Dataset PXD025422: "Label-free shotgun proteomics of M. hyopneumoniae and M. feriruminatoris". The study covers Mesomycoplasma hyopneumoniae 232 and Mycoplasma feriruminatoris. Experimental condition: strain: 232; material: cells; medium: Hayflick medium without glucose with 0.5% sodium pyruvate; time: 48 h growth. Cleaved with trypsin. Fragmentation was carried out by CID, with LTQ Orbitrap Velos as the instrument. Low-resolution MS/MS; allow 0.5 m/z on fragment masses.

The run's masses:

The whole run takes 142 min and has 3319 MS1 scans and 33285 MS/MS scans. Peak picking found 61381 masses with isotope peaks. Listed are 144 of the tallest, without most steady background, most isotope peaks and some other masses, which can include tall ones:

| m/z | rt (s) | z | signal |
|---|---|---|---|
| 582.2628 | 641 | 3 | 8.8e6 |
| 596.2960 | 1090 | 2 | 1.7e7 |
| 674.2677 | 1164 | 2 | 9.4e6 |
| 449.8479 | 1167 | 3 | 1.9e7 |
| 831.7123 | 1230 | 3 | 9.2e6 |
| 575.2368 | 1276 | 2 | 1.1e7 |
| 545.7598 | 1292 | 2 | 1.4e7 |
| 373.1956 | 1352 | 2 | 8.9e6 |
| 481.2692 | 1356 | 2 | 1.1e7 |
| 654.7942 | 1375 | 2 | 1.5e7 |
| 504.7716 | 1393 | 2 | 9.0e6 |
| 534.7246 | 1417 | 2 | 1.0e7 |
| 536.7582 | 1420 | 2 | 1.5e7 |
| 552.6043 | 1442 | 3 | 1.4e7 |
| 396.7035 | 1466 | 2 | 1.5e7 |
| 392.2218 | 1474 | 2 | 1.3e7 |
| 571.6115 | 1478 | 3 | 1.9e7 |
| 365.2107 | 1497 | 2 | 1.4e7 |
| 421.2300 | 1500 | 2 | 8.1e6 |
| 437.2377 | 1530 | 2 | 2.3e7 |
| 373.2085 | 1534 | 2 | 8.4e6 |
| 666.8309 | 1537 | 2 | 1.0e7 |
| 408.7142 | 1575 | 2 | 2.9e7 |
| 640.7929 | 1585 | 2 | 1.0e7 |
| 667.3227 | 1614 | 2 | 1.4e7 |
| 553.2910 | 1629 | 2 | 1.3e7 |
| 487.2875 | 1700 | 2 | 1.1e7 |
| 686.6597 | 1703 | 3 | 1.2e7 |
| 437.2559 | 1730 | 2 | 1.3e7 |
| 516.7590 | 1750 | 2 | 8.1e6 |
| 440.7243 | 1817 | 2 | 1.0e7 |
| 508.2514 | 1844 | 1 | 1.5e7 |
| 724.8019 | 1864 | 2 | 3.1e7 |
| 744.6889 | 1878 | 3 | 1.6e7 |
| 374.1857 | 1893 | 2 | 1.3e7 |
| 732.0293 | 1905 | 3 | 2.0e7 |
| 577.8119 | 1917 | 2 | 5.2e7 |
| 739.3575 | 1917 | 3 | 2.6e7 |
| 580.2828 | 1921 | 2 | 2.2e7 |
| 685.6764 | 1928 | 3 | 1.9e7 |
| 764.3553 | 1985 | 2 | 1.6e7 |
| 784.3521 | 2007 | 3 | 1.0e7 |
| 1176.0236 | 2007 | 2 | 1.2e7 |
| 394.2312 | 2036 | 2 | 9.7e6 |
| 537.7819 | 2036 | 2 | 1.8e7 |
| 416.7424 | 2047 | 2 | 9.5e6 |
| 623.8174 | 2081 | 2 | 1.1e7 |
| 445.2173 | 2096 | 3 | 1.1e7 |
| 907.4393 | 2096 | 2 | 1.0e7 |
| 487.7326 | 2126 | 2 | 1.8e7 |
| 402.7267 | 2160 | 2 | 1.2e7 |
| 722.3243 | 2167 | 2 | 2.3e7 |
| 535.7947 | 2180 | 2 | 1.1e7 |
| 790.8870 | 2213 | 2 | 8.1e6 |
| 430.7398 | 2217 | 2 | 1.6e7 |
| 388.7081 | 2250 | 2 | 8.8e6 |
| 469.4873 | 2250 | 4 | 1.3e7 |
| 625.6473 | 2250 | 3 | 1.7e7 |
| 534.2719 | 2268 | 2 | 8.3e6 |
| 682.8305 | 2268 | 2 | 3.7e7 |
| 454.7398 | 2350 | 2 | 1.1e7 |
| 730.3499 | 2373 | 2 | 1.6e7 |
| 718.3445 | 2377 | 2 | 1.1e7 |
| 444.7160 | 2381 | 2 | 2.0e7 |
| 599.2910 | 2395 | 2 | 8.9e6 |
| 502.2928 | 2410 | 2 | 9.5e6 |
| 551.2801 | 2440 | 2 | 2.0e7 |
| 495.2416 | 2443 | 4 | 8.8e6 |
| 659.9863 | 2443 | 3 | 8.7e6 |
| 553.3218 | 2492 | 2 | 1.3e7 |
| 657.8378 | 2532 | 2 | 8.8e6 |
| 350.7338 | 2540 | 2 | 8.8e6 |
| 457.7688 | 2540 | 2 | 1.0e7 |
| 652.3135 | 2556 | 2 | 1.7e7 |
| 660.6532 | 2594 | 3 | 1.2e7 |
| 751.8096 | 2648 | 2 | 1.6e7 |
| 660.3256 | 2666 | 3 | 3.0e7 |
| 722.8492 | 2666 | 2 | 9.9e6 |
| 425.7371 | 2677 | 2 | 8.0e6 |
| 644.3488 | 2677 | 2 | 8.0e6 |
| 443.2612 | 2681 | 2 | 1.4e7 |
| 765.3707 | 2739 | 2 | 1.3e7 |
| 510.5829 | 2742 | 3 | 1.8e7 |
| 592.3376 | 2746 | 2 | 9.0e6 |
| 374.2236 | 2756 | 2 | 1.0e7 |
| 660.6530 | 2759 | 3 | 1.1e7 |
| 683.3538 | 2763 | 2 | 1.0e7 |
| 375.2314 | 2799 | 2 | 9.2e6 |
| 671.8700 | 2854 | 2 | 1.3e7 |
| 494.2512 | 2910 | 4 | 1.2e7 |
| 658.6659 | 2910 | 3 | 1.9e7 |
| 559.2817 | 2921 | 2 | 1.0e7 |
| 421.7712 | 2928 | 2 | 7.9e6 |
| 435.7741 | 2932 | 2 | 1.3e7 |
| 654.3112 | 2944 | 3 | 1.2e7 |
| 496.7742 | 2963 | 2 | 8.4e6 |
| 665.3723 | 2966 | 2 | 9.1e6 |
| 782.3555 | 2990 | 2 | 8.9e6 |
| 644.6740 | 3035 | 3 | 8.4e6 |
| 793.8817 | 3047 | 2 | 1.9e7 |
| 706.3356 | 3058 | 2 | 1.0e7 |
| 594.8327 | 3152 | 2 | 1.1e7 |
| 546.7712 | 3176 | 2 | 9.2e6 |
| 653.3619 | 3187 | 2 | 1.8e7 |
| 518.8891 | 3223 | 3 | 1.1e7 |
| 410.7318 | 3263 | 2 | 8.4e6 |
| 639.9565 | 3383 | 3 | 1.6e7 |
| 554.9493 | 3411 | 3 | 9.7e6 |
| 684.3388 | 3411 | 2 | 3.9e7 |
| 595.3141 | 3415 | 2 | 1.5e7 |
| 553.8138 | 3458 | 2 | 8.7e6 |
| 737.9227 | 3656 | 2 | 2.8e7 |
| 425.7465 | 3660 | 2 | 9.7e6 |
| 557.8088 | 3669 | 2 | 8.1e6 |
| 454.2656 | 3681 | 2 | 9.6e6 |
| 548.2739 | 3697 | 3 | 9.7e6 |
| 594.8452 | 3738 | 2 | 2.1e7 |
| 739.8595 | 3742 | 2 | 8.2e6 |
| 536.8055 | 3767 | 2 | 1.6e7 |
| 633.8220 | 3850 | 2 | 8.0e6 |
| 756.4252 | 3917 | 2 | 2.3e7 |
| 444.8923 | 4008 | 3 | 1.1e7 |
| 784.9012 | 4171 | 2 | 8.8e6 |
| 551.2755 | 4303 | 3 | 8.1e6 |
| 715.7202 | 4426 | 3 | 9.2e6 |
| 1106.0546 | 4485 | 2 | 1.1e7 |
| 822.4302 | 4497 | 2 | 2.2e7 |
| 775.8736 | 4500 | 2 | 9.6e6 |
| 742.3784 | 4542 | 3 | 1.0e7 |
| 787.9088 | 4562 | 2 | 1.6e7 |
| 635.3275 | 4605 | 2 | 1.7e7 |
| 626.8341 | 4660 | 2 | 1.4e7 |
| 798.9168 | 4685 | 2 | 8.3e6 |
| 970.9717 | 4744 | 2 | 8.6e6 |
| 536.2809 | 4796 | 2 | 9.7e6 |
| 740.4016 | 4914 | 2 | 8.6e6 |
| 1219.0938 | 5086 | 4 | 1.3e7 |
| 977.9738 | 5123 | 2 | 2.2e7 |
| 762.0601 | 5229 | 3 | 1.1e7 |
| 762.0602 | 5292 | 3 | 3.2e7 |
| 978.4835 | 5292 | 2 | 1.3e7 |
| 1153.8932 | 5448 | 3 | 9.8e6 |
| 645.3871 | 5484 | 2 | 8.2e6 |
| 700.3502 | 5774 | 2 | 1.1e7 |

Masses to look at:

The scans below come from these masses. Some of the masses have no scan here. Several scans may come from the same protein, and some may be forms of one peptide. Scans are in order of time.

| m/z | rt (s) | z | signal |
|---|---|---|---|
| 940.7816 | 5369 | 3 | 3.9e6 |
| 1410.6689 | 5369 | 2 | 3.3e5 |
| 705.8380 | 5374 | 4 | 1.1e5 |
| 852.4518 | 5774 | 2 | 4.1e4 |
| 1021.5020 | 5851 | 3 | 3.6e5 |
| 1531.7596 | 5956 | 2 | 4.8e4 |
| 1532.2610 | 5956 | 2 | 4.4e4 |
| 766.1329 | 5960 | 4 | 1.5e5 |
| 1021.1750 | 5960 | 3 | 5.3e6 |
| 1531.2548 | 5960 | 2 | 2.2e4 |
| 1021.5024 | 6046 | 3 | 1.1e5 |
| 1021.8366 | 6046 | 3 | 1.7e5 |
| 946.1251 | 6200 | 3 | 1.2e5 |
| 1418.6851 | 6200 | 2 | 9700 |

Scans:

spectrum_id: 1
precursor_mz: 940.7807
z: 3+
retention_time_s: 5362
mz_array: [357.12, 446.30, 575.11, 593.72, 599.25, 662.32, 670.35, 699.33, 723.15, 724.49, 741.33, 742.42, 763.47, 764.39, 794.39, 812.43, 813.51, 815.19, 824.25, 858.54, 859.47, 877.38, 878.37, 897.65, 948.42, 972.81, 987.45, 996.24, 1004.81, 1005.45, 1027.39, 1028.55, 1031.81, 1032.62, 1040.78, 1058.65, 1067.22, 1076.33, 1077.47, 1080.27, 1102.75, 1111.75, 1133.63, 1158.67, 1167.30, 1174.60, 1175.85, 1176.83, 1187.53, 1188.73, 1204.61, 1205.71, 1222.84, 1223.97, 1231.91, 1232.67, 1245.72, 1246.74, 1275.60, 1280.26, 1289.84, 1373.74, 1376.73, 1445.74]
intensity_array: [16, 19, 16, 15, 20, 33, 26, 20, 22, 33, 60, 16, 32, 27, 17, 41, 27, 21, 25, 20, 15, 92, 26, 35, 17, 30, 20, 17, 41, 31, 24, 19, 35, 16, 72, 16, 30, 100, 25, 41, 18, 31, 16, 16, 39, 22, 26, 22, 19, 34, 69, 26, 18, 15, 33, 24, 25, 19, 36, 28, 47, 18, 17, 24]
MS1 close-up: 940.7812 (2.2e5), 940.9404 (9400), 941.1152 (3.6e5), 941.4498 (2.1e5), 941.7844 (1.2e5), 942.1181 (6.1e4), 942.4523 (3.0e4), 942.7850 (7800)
Suggested sequence: LDQIEAAAQSFAQATAQQANTSESDPK, probability 99%
From: Chaperone protein DnaK (dnaK, Q49539, Mesomycoplasma hyopneumoniae)
Assigned peaks:
| m/z | ion |
|---|---|
| 1076.33 | y21 2+ or y10 |
| 877.38 | y8 |
| 1040.78 | y20 2+ |
| 1204.61 | y11 |
| 741.33 | b7 |
| 812.43 | b8 |
| 1080.27 | b21 2+ |
| 1004.81 | y19 2+ |
| 1275.60 | y12 |
| 897.65 | y17 2+ |
| 662.32 | y6 |
| 1231.91 | b24 2+ |
| 724.49 | y14 2+ |
| 763.47 | y7 |
| 1111.75 | y22 2+ |
| 972.81 | b19 2+ |
| 1280.26 | b25-H2O 2+ |
| 813.51 | b8 isotope |
| 878.37 | y8 isotope |
| 1205.71 | y11 isotope |
| 670.35 | b6 |
| 824.25 | y16 2+ |
| 1245.72 | b12 |
| 1027.39 | b10 |
| 1174.60 | b11 |
| 723.15 | b14 2+ |
| 599.25 | b5 |
| 1187.53 | y11-NH3 |
| 446.30 | y4 |
| 1028.55 | b10 isotope |
| 1246.74 | b12 isotope |
| 1373.74 | b13 |
| 794.39 | b8-H2O |
| 948.42 | y9 |
| 1376.73 | y13 |
| 357.12 | b3 |
| 742.42 | b7 isotope |

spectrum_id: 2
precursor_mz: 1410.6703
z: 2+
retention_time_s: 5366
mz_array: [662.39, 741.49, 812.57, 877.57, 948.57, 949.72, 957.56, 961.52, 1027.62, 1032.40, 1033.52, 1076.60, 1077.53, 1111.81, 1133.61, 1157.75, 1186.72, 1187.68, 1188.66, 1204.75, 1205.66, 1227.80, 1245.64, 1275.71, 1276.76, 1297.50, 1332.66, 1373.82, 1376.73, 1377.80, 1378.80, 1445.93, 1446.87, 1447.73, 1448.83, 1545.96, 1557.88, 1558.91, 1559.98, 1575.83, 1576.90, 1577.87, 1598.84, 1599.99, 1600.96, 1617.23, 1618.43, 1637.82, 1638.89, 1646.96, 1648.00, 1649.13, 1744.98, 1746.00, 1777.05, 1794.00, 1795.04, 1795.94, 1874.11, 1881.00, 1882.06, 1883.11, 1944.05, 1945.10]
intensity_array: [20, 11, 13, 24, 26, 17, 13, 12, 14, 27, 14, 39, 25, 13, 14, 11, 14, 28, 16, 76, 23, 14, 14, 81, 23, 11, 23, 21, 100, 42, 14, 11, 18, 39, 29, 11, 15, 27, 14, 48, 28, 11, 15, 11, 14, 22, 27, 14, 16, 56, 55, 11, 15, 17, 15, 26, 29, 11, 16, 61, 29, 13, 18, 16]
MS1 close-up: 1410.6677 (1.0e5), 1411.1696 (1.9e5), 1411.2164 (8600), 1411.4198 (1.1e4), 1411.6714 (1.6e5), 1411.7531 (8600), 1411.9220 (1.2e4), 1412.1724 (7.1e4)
Same neutral mass as scan 1, at another charge and at about the same time. Recurring here: that scan's b13, y6, y8, y9, y11, y12, y13 and y22 2+.
Suggested sequence: LDQIEAAAQSFAQATAQQANTSESDPK, probability 99%
From: Chaperone protein DnaK (dnaK, Q49539, Mesomycoplasma hyopneumoniae)
Assigned peaks:
| m/z | ion |
|---|---|
| 1376.73 | y13 |
| 1275.71 | y12 |
| 1204.75 | y11 |
| 1881.00 | y18 |
| 1646.96 | y16 |
| 1648.00 | y16 isotope |
| 1575.83 | y15 |
| 1377.80 | y13 isotope |
| 1076.60 | y10 |
| 1447.73 | y14 |
| 1882.06 | y18 isotope |
| 1795.04 | y17 isotope |
| 1448.83 | y14 isotope |
| 1187.68 | y11-NH3 |
| 1576.90 | y15 isotope |
| 1794.00 | y17 |
| 948.57 | y9 |
| 1077.53 | y10 isotope |
| 877.57 | y8 |
| 1276.76 | y12 isotope |
| 1205.66 | y11 isotope |
| 1373.82 | b13 |
| 662.39 | y6 |
| 1944.05 | b19 |
| 1746.00 | b17 isotope |
| 949.72 | y9 isotope |
| 1188.66 | y11-NH3 isotope |
| 1945.10 | b19 isotope |
| 1598.84 | b16-H2O |
| 1557.88 | y15-H2O |
| 1744.98 | b17 |
| 1186.72 | y11-H2O |
| 1245.64 | b12 |
| 1027.62 | b10 |
| 1227.80 | b12-H2O |
| 1111.81 | y22 2+ |
| 812.57 | b8 |
| 1599.99 | b16-H2O isotope |
| 1157.75 | b11-NH3 |
| 1545.96 | b15 |
| 741.49 | b7 |

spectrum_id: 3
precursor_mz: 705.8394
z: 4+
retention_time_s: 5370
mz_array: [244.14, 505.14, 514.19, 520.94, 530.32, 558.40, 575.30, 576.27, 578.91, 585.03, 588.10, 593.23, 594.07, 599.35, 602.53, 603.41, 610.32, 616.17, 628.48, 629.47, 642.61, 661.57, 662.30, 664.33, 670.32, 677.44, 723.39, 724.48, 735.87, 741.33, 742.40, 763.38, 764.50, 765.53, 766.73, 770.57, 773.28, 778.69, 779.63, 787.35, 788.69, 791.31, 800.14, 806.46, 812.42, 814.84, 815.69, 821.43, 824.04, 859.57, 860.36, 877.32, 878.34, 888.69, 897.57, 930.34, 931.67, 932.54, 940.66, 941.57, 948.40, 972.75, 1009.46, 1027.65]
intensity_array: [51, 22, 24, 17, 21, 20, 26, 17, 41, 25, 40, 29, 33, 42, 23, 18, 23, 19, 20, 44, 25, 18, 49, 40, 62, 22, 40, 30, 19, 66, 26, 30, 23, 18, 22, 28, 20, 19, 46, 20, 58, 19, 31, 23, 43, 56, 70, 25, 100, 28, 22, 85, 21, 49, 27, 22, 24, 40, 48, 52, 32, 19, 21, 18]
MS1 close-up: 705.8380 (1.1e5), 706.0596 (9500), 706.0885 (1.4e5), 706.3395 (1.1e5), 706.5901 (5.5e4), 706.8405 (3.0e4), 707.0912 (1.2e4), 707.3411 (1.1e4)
The same neutral mass as scan 2, at another charge and at about the same time. Recurring here: scan 2's b7, b8, y6, y8 and y9.
Suggested sequence: LDQIEAAAQSFAQATAQQANTSESDPK, probability 99%
From: Chaperone protein DnaK (dnaK, Q49539, Mesomycoplasma hyopneumoniae)
Assigned peaks:
| m/z | ion |
|---|---|
| 824.04 | y16 2+ |
| 877.32 | y8 |
| 741.33 | b7 |
| 670.32 | b6 |
| 788.69 | y15 2+ |
| 244.14 | y2 |
| 662.30 | y6 |
| 812.42 | b8 |
| 599.35 | b5 |
| 948.40 | y9 |
| 763.38 | y7 |
| 897.57 | y17 2+ |
| 575.30 | y5 |
| 742.40 | b7 isotope |
| 1009.46 | b10-H2O |
| 878.34 | y8 isotope |
| 773.28 | b15 2+ |
| 972.75 | b19 2+ |

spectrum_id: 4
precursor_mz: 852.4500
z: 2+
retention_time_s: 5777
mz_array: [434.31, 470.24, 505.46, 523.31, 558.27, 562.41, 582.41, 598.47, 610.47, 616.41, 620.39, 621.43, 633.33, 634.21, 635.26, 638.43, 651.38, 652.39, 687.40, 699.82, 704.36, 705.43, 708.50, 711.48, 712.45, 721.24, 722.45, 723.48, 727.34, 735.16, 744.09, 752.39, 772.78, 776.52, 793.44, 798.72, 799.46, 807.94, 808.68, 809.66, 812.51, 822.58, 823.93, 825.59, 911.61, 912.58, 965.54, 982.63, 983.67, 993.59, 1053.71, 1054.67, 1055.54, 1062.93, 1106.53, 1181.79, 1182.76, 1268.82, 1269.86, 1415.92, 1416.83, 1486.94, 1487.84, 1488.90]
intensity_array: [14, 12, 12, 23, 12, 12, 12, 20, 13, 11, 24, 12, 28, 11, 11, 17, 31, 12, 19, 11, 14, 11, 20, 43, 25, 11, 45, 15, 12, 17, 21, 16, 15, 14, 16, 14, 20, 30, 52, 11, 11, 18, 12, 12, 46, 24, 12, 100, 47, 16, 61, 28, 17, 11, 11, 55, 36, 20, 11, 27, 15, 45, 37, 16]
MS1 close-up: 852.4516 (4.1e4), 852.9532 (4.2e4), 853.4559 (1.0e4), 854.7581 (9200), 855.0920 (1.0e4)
Suggested sequence: LKLDQIEAAAQSFAQA, probability 99%
From: Chaperone protein DnaK (dnaK, Q49539, Mesomycoplasma hyopneumoniae)
Assigned peaks:
| m/z | ion |
|---|---|
| 982.63 | b9 |
| 1053.71 | b10 |
| 1181.79 | b11 |
| 983.67 | b9 isotope |
| 911.61 | b8 |
| 722.45 | y7 |
| 1486.94 | b14 |
| 711.48 | b6 |
| 1487.84 | b14 isotope |
| 1182.76 | b11 isotope |
| 651.38 | y6 |
| 1054.67 | b10 isotope |
| 1415.92 | b13 |
| 712.45 | b6 isotope |
| 912.58 | b8 isotope |
| 523.31 | y5 |
| 598.47 | b5 |
| 1268.82 | b12 |
| 822.58 | b7-H2O |
| 993.59 | y10 |
| 793.44 | y8 |
| 723.48 | y7 isotope |
| 1416.83 | b13 isotope |
| 652.39 | y6 isotope |
| 965.54 | b9-NH3 |
| 1106.53 | y11 |
| 1269.86 | b12 isotope |
| 812.51 | a7 |

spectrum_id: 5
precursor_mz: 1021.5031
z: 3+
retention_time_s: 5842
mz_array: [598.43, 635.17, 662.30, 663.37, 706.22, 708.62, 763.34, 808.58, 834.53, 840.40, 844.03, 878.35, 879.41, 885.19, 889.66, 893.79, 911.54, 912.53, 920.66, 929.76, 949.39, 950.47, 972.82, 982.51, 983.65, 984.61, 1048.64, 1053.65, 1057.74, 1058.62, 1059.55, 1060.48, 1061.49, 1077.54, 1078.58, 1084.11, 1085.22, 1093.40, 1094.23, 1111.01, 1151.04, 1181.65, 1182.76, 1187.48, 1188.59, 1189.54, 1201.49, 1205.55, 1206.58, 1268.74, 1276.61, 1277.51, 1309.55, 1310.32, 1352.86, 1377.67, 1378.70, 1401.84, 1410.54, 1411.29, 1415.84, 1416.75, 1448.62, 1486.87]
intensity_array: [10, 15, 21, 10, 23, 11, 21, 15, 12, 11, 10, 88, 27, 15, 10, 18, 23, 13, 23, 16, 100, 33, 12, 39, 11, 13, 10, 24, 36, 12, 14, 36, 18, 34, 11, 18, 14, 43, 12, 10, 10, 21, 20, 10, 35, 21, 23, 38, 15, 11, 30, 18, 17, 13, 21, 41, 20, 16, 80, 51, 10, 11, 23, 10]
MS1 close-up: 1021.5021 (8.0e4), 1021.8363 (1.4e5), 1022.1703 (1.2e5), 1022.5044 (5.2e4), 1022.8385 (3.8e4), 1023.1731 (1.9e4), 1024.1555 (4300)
Relative to scan 3, the neutral mass is about 242.16 Da heavier. The peaks in common include that scan's y6 and y7. Moved by the same mass, divided by the ion's charge: that scan's b19 2+ to 1093.40 (b21 2+ here).
Suggested sequence: LKLDQIEAAAQSFAQATAQQAN[Deamidated]TSESDPK, probability 98%
From: Chaperone protein DnaK (dnaK, Q49539, Mesomycoplasma hyopneumoniae)
Assigned peaks:
| m/z | ion |
|---|---|
| 949.39 | y9 |
| 878.35 | y8 |
| 1410.54 | b27 2+ |
| 1093.40 | b21 2+ |
| 1377.67 | y13 |
| 982.51 | b9 |
| 1205.55 | y11 |
| 1060.48 | y10-NH3 |
| 1057.74 | b20 2+ |
| 1077.54 | y10 |
| 950.47 | y9 isotope |
| 1276.61 | y12 |
| 879.41 | y8 isotope |
| 1053.65 | b10 |
| 1448.62 | y14 |
| 911.54 | b8 |
| 920.66 | b18-H2O 2+ |
| 763.34 | y7 |
| 1352.86 | b26 2+ |
| 662.30 | y6 |
| 1181.65 | b11 |
| 1378.70 | y13 isotope |
| 1084.11 | b21-H2O 2+ |
| 1277.51 | y12 isotope |
| 1061.49 | y10-NH3 isotope |
| 929.76 | b18 2+ |
| 1206.58 | y11 isotope |
| 912.53 | b8 isotope |
| 834.53 | b16-H2O 2+ |
| 840.40 | b7 |
| 708.62 | b13 2+ |
| 1268.74 | b12 |
| 983.65 | b9 isotope |
| 1078.58 | y10 isotope |
| 1416.75 | b13 isotope |
| 1415.84 | b13 |
| 1151.04 | b22 2+ |
| 1486.87 | b14 |
| 663.37 | y6 isotope |
| 598.43 | b5 |
| 1187.48 | y11-H2O |
| 1048.64 | b20-H2O 2+ |

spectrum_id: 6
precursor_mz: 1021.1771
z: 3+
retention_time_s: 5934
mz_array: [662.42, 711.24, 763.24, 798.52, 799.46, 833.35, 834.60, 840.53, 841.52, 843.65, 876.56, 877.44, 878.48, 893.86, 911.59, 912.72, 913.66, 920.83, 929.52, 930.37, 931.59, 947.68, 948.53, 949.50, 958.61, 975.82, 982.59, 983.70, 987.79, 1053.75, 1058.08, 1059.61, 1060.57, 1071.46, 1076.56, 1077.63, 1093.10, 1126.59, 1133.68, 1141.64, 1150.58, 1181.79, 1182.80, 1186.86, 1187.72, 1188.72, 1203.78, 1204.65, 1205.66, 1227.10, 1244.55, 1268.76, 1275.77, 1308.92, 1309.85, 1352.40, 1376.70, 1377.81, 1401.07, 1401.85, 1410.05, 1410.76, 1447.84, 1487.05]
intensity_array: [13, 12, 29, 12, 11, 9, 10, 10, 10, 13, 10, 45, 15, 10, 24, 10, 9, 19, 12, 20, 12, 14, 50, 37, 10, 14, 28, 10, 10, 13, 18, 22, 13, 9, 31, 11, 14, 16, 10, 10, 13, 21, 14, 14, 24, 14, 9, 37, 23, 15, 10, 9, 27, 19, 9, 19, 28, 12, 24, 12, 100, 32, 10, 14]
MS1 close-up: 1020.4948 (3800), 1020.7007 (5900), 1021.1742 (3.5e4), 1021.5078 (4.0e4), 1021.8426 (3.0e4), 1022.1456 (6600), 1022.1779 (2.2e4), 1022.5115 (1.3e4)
Relative to scan 5, this peptide measures about 0.98 Da lighter. The peaks in common include scan 5's b10, b11, b12, b18 2+, b21 2+, b26 2+, b27 2+ and y6.
Suggested sequence: LKLDQIEAAAQSFAQATAQQANTSESDPK, probability 99%
From: Chaperone protein DnaK (dnaK, Q49539, Mesomycoplasma hyopneumoniae)
Assigned peaks:
| m/z | ion |
|---|---|
| 1410.05 | b27 2+ |
| 948.53 | y9 |
| 877.44 | y8 |
| 949.50 | y9 isotope |
| 1204.65 | y11 |
| 1410.76 | y27 2+ |
| 1076.56 | y10 |
| 982.59 | b9 |
| 1376.70 | y13 |
| 1275.77 | y12 |
| 911.59 | b8 |
| 1205.66 | y11 isotope |
| 1181.79 | b11 |
| 1352.40 | b26 2+ |
| 1308.92 | b25 2+ |
| 878.48 | y8 isotope |
| 1093.10 | b21 2+ |
| 1182.80 | b11 isotope |
| 662.42 | y6 |
| 1053.75 | b10 |
| 843.65 | b16 2+ |
| 929.52 | b18 2+ |
| 1377.81 | y13 isotope |
| 1077.63 | y10 isotope |
| 983.70 | b9 isotope |
| 912.72 | b8 isotope |
| 840.53 | b7 |
| 1268.76 | b12 |

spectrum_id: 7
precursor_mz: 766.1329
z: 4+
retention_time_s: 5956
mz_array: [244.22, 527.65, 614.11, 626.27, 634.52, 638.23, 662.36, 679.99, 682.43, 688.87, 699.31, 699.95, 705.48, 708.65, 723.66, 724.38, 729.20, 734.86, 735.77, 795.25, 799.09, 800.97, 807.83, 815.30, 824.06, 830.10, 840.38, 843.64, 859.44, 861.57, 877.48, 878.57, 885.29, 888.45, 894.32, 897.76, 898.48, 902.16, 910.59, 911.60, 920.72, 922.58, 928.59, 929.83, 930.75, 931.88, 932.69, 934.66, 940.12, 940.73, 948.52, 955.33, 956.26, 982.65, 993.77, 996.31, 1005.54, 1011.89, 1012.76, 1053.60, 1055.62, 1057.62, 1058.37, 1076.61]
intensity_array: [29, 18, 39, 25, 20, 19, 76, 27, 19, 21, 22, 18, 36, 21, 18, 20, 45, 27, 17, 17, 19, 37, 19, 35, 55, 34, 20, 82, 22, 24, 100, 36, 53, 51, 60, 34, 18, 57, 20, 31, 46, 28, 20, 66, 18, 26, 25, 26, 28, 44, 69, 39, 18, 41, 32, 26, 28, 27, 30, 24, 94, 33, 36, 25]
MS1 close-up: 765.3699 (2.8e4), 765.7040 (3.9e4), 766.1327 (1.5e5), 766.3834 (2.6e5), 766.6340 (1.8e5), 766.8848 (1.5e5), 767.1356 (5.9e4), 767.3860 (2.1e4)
Same neutral mass as scan 6, at another charge and at about the same time. The peaks in common include that scan's b9, b10, b16 2+, b18 2+, y6, y8, y9 and y10.
Suggested sequence: LKLDQIEAAAQSFAQATAQQANTSESDPK, probability 99%
From: Chaperone protein DnaK (dnaK, Q49539, Mesomycoplasma hyopneumoniae)
Assigned peaks:
| m/z | ion |
|---|---|
| 877.48 | y8 |
| 843.64 | b16 2+ |
| 662.36 | y6 |
| 948.52 | y9 |
| 929.83 | b18 2+ |
| 894.32 | b17 2+ |
| 824.06 | y16 2+ |
| 982.65 | b9 |
| 878.57 | y8 isotope |
| 897.76 | y17 2+ |
| 1057.62 | b20 2+ |
| 993.77 | b19 2+ |
| 911.60 | b8 |
| 244.22 | y2 |
| 1076.61 | y10 |
| 1053.60 | b10 |
| 859.44 | y8-H2O |
| 688.87 | y13 2+ |
| 708.65 | b13 2+ |
| 724.38 | y14 2+ |
| 840.38 | b7 |
| 799.09 | b15-H2O 2+ |
| 527.65 | b10 2+ |

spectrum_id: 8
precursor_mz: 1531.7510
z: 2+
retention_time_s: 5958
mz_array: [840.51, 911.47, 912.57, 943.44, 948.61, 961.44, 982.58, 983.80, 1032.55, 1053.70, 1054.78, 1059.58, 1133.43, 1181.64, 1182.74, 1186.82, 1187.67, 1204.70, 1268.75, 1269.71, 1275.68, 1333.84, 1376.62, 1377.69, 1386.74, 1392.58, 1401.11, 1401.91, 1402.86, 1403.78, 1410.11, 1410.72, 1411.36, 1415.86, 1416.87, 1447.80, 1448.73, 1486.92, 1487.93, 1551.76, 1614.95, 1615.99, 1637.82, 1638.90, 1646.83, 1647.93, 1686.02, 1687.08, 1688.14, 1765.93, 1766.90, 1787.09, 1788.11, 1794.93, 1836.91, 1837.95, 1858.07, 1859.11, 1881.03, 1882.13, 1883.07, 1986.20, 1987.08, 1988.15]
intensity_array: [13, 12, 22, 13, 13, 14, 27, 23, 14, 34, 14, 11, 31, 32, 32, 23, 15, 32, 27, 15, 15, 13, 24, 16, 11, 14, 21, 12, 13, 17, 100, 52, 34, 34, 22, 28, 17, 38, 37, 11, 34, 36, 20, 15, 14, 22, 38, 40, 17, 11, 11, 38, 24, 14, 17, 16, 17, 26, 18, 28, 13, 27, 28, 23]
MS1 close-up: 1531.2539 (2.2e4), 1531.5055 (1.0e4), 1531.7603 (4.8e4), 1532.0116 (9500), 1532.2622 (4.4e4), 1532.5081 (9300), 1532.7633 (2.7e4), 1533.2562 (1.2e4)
The same neutral mass as scan 5, in a different charge state, but 2 min later. A modification may sit on another residue here, which would move the fragments between the two sites. Recurring here: scan 5's b7, b8, b9, b10, b11, b12, b13 and b14.
Suggested sequence: LKLDQIEAAAQSFAQ[Deamidated]ATAQQANTSESDPK, probability 55% or LKLDQIEAAAQSFAQATAQQANTSESDPK as its M+1 isotope, probability 15% or LKLDQIEAAAQ[Deamidated]SFAQATAQQANTSESDPK, probability 15%
From: Chaperone protein DnaK (dnaK, Q49539, Mesomycoplasma hyopneumoniae)
Assigned peaks for the first candidate:
| m/z | ion |
|---|---|
| 1486.92 | b14 |
| 1487.93 | b14 isotope |
| 1415.86 | b13 |
| 1053.70 | b10 |
| 1411.36 | y27 2+ |
| 1181.64 | b11 |
| 1204.70 | y11 |
| 1882.13 | y18 |
| 1447.80 | y14 |
| 1268.75 | b12 |
| 982.58 | b9 |
| 1859.11 | b18 |
| 1376.62 | y13 |
| 1416.87 | b13 isotope |
| 1647.93 | y16 |
| 1448.73 | y14 isotope |
| 1377.69 | y13 isotope |
| 1269.71 | b12 isotope |
| 1275.68 | y12 |
| 1054.78 | b10 isotope |
| 1794.93 | y17 |
| 840.51 | b7 |
| 948.61 | y9 |
| 1883.07 | y18 isotope |
| 911.47 | b8 |
| 1059.58 | y10-NH3 |

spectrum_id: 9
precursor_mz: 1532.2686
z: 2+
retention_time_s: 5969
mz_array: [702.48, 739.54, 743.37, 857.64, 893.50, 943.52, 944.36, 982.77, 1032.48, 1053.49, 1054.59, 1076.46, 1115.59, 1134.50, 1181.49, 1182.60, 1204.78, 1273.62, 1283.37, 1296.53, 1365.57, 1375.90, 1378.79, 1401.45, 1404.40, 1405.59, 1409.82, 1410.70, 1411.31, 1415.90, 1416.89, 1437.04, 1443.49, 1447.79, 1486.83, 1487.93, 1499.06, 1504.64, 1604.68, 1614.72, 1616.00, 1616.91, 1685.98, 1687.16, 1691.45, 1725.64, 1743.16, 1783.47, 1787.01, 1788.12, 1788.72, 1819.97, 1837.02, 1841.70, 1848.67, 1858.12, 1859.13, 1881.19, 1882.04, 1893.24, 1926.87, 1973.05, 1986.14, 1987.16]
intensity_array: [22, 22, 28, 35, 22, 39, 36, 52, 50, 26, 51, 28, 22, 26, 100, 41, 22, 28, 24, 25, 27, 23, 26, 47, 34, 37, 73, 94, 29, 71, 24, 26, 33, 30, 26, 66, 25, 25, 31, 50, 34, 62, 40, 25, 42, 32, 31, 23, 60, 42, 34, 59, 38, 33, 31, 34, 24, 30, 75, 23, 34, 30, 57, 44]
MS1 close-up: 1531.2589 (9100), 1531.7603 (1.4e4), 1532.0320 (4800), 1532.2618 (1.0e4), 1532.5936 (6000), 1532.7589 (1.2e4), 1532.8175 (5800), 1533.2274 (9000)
Suggested sequence: LKLDQIEAAAQSFAQATAQQANTSESDPK as its M+2 isotope, probability 90%
From: Chaperone protein DnaK (dnaK, Q49539, Mesomycoplasma hyopneumoniae)
Assigned peaks:
| m/z | ion |
|---|---|
| 1181.49 | b11 |
| 1410.70 | y27 2+ |
| 1415.90 | b13 |
| 1787.01 | b17 |
| 1986.14 | b19 |
| 982.77 | b9 |
| 1987.16 | b19 isotope |
| 1788.12 | b17 isotope |
| 1182.60 | b11 isotope |
| 1685.98 | b16 |
| 1858.12 | b18 |
| 1447.79 | y14 |
| 1881.19 | y18 |
| 1076.46 | y10 |
| 1486.83 | b14 |
| 1053.49 | b10 |
| 1687.16 | b16 isotope |
| 1416.89 | b13 isotope |
| 1859.13 | b18 isotope |
| 893.50 | b8-H2O |
| 1204.78 | y11 |

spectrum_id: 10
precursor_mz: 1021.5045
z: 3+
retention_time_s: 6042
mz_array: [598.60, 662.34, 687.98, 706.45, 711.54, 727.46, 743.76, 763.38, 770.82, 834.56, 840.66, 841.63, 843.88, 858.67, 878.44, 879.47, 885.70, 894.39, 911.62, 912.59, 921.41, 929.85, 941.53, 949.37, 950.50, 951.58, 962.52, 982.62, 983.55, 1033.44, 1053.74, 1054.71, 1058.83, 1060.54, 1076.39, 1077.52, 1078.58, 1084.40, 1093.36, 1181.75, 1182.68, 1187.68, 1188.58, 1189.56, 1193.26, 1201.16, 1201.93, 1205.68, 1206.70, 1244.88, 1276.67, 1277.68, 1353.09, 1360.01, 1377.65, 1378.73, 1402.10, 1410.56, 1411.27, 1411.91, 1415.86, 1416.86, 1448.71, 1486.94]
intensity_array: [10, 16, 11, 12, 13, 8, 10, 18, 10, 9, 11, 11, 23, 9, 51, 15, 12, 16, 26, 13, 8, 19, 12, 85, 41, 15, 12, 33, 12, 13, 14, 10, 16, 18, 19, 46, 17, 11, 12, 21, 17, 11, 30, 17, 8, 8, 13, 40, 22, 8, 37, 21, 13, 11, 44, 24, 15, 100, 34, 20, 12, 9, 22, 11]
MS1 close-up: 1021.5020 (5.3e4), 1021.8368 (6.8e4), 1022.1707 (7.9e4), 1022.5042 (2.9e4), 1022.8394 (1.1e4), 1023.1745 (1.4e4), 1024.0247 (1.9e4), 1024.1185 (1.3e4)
The same precursor as scan 5, but 3 min later. Recurring here: scan 5's y7, y8, y9, y10, y11, y12, y13 and y14.
Suggested sequence: LKLDQIEAAAQSFAQATAQQAN[Deamidated]TSESDPK, probability 98%
From: Chaperone protein DnaK (dnaK, Q49539, Mesomycoplasma hyopneumoniae)
Assigned peaks:
| m/z | ion |
|---|---|
| 1410.56 | b27 2+ |
| 949.37 | y9 |
| 878.44 | y8 |
| 1077.52 | y10 |
| 1377.65 | y13 |
| 950.50 | y9 isotope |
| 1205.68 | y11 |
| 1276.67 | y12 |
| 1411.27 | y27 2+ |
| 982.62 | b9 |
| 1188.58 | y11-NH3 |
| 911.62 | b8 |
| 1378.73 | y13 isotope |
| 1448.71 | y14 |
| 1206.70 | y11 isotope |
| 1181.75 | b11 |
| 1277.68 | y12 isotope |
| 929.85 | b18 2+ |
| 1060.54 | y10-NH3 |
| 763.38 | y7 |
| 1078.58 | y10 isotope |
| 1189.56 | y11-NH3 isotope |
| 1182.68 | b11 isotope |
| 662.34 | y6 |
| 879.47 | y8 isotope |
| 1053.74 | b10 |
| 711.54 | b6 |
| 912.59 | b8 isotope |
| 1415.86 | b13 |
| 1093.36 | b21 2+ |
| 983.55 | b9 isotope |
| 941.53 | y18 2+ |
| 1486.94 | b14 |
| 840.66 | b7 |
| 1054.71 | b10 isotope |
| 834.56 | b16-H2O 2+ |
| 1416.86 | b13 isotope |
| 1244.88 | b24 2+ |
| 1201.16 | b23 2+ |

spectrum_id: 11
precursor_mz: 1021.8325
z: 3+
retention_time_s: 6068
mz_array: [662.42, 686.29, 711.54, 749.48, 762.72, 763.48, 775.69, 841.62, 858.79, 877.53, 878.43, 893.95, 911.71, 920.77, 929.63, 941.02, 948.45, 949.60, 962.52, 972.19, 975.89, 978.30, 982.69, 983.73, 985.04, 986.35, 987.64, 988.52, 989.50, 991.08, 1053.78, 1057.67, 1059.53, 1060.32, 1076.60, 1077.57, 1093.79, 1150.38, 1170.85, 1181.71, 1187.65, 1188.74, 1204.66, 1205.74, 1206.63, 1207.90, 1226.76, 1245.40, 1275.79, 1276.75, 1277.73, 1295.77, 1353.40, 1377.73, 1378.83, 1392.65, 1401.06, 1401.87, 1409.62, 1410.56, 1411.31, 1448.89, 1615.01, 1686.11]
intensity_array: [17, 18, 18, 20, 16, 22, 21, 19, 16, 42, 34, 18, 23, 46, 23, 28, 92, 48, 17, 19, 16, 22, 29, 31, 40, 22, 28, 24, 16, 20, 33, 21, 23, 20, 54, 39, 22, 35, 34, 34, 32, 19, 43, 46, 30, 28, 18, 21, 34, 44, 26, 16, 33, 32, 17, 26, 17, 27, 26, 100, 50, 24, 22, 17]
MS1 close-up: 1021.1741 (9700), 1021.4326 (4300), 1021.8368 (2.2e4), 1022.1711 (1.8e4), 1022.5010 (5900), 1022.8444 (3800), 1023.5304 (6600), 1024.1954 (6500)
Suggested sequence: LKLDQIEAAAQSFAQATAQQAN[Deamidated]TSESDPK as its M+1 isotope, probability 65% or LKLDQIEAAAQSFAQATAQQ[Deamidated]ANTSESDPK as its M+1 isotope, probability 20%
From: Chaperone protein DnaK (dnaK, Q49539, Mesomycoplasma hyopneumoniae)
Assigned peaks for the first candidate:
| m/z | ion |
|---|---|
| 1410.56 | b27 2+ |
| 1076.60 | y21 2+ |
| 1205.74 | y11 |
| 920.77 | b18-H2O 2+ |
| 1276.75 | y12 |
| 1181.71 | b11 |
| 1053.78 | b10 |
| 1377.73 | y13 |
| 1206.63 | y11 isotope |
| 982.69 | b9 |
| 1277.73 | y12 isotope |
| 1448.89 | y14 |
| 1059.53 | y10-H2O |
| 911.71 | b8 |
| 929.63 | b18 2+ |
| 763.48 | y7 |
| 1615.01 | b15 |
| 1057.67 | b20 2+ |
| 893.95 | b17 2+ |
| 711.54 | b6 |
| 1686.11 | b16 |
| 662.42 | y6 |
| 1378.83 | y13 isotope |

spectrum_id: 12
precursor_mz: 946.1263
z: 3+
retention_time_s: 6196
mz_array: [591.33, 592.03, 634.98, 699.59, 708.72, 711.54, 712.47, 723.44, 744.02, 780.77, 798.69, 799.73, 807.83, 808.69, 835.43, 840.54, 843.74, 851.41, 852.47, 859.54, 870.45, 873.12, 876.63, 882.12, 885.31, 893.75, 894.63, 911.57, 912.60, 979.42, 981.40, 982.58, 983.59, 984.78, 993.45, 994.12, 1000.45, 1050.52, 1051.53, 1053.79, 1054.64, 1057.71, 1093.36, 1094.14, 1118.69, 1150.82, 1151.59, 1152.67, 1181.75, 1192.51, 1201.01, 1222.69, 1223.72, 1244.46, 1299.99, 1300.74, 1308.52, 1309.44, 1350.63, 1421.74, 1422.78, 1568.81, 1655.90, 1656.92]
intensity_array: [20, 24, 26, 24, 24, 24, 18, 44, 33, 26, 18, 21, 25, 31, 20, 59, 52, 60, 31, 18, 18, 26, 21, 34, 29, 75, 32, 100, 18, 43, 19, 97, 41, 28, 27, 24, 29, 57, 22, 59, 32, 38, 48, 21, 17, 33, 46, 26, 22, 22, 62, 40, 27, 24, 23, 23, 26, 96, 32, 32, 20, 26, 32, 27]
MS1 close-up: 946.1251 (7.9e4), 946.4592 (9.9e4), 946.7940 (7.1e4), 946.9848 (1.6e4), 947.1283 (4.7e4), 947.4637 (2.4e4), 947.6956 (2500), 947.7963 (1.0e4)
Against scan 7, the neutral mass is about 225.15 Da lighter. Recurring here: that scan's b7, b8, b9, b10, b13 2+, b16 2+, b19 2+ and b20 2+. Moved by the same mass: that scan's y9 to 723.44 (y7 here), y10 to 851.41 (y8 here).
Suggested sequence: LKLDQIEAAAQSFAQATAQQANTSESD, probability 99%
From: Chaperone protein DnaK (dnaK, Q49539, Mesomycoplasma hyopneumoniae)
Assigned peaks:
| m/z | ion |
|---|---|
| 911.57 | b8 |
| 982.58 | b9 |
| 1201.01 | b23 2+ |
| 851.41 | y8 |
| 1053.79 | b10 |
| 840.54 | b7 |
| 1050.52 | y10 |
| 843.74 | b16 2+ |
| 1093.36 | b21 2+ |
| 1151.59 | y11 |
| 723.44 | y7 |
| 979.42 | y9 |
| 983.59 | b9 isotope |
| 1222.69 | y12 |
| 1057.71 | b20 2+ |
| 744.02 | b14 2+ |
| 1421.74 | y14 |
| 1350.63 | y13 |
| 1054.64 | b10 isotope |
| 1655.90 | y16 |
| 852.47 | y8 isotope |
| 885.31 | b17-H2O 2+ |
| 993.45 | b19 2+ |
| 1223.72 | y12 isotope |
| 1656.92 | y16 isotope |
| 634.98 | b12 2+ |
| 1152.67 | y11 isotope |
| 1568.81 | y15 |
| 807.83 | b15 2+ |
| 1244.46 | b24 2+ |
| 711.54 | b6 |
| 708.72 | b13 2+ |
| 699.59 | b13-H2O 2+ |
| 1299.99 | b25-H2O 2+ |
| 1051.53 | y10 isotope |
| 1181.75 | b11 |
| 1422.78 | y14 isotope |
| 591.33 | b11 2+ |
| 912.60 | b8 isotope |

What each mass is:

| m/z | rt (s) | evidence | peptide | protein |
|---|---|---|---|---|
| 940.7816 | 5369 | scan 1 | LDQIEAAAQSFAQATAQQANTSESDPK | dnaK |
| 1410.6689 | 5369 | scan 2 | LDQIEAAAQSFAQATAQQANTSESDPK | dnaK |
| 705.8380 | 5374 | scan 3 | LDQIEAAAQSFAQATAQQANTSESDPK | dnaK |
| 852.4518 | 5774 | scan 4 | LKLDQIEAAAQSFAQA | dnaK |
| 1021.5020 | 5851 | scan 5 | LKLDQIEAAAQSFAQATAQQAN[Deamidated]TSESDPK | dnaK |
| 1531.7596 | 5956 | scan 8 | LKLDQIEAAAQSFAQ[Deamidated]ATAQQANTSESDPK (modification uncertain) | dnaK |
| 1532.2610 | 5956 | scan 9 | LKLDQIEAAAQSFAQATAQQANTSESDPK as its M+2 isotope | dnaK |
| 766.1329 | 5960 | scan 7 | LKLDQIEAAAQSFAQATAQQANTSESDPK | dnaK |
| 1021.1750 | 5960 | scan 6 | LKLDQIEAAAQSFAQATAQQANTSESDPK | dnaK |
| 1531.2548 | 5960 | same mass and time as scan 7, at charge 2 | LKLDQIEAAAQSFAQATAQQANTSESDPK | dnaK |
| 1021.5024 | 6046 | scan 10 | LKLDQIEAAAQSFAQATAQQAN[Deamidated]TSESDPK | dnaK |
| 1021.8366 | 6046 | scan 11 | LKLDQIEAAAQSFAQATAQQAN[Deamidated]TSESDPK as its M+1 isotope (uncertain) | dnaK |
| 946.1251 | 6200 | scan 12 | LKLDQIEAAAQSFAQATAQQANTSESD | dnaK |
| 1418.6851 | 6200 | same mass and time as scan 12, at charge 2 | LKLDQIEAAAQSFAQATAQQANTSESD | dnaK |

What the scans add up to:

- Scans 1, 2, 3, 4, 5, 6, 7, 8, 9, 10, 11 and 12: 4 peptides of Chaperone protein DnaK (dnaK, Q49539, Mesomycoplasma hyopneumoniae). These scans cover residues 558-586 of its 600 residues.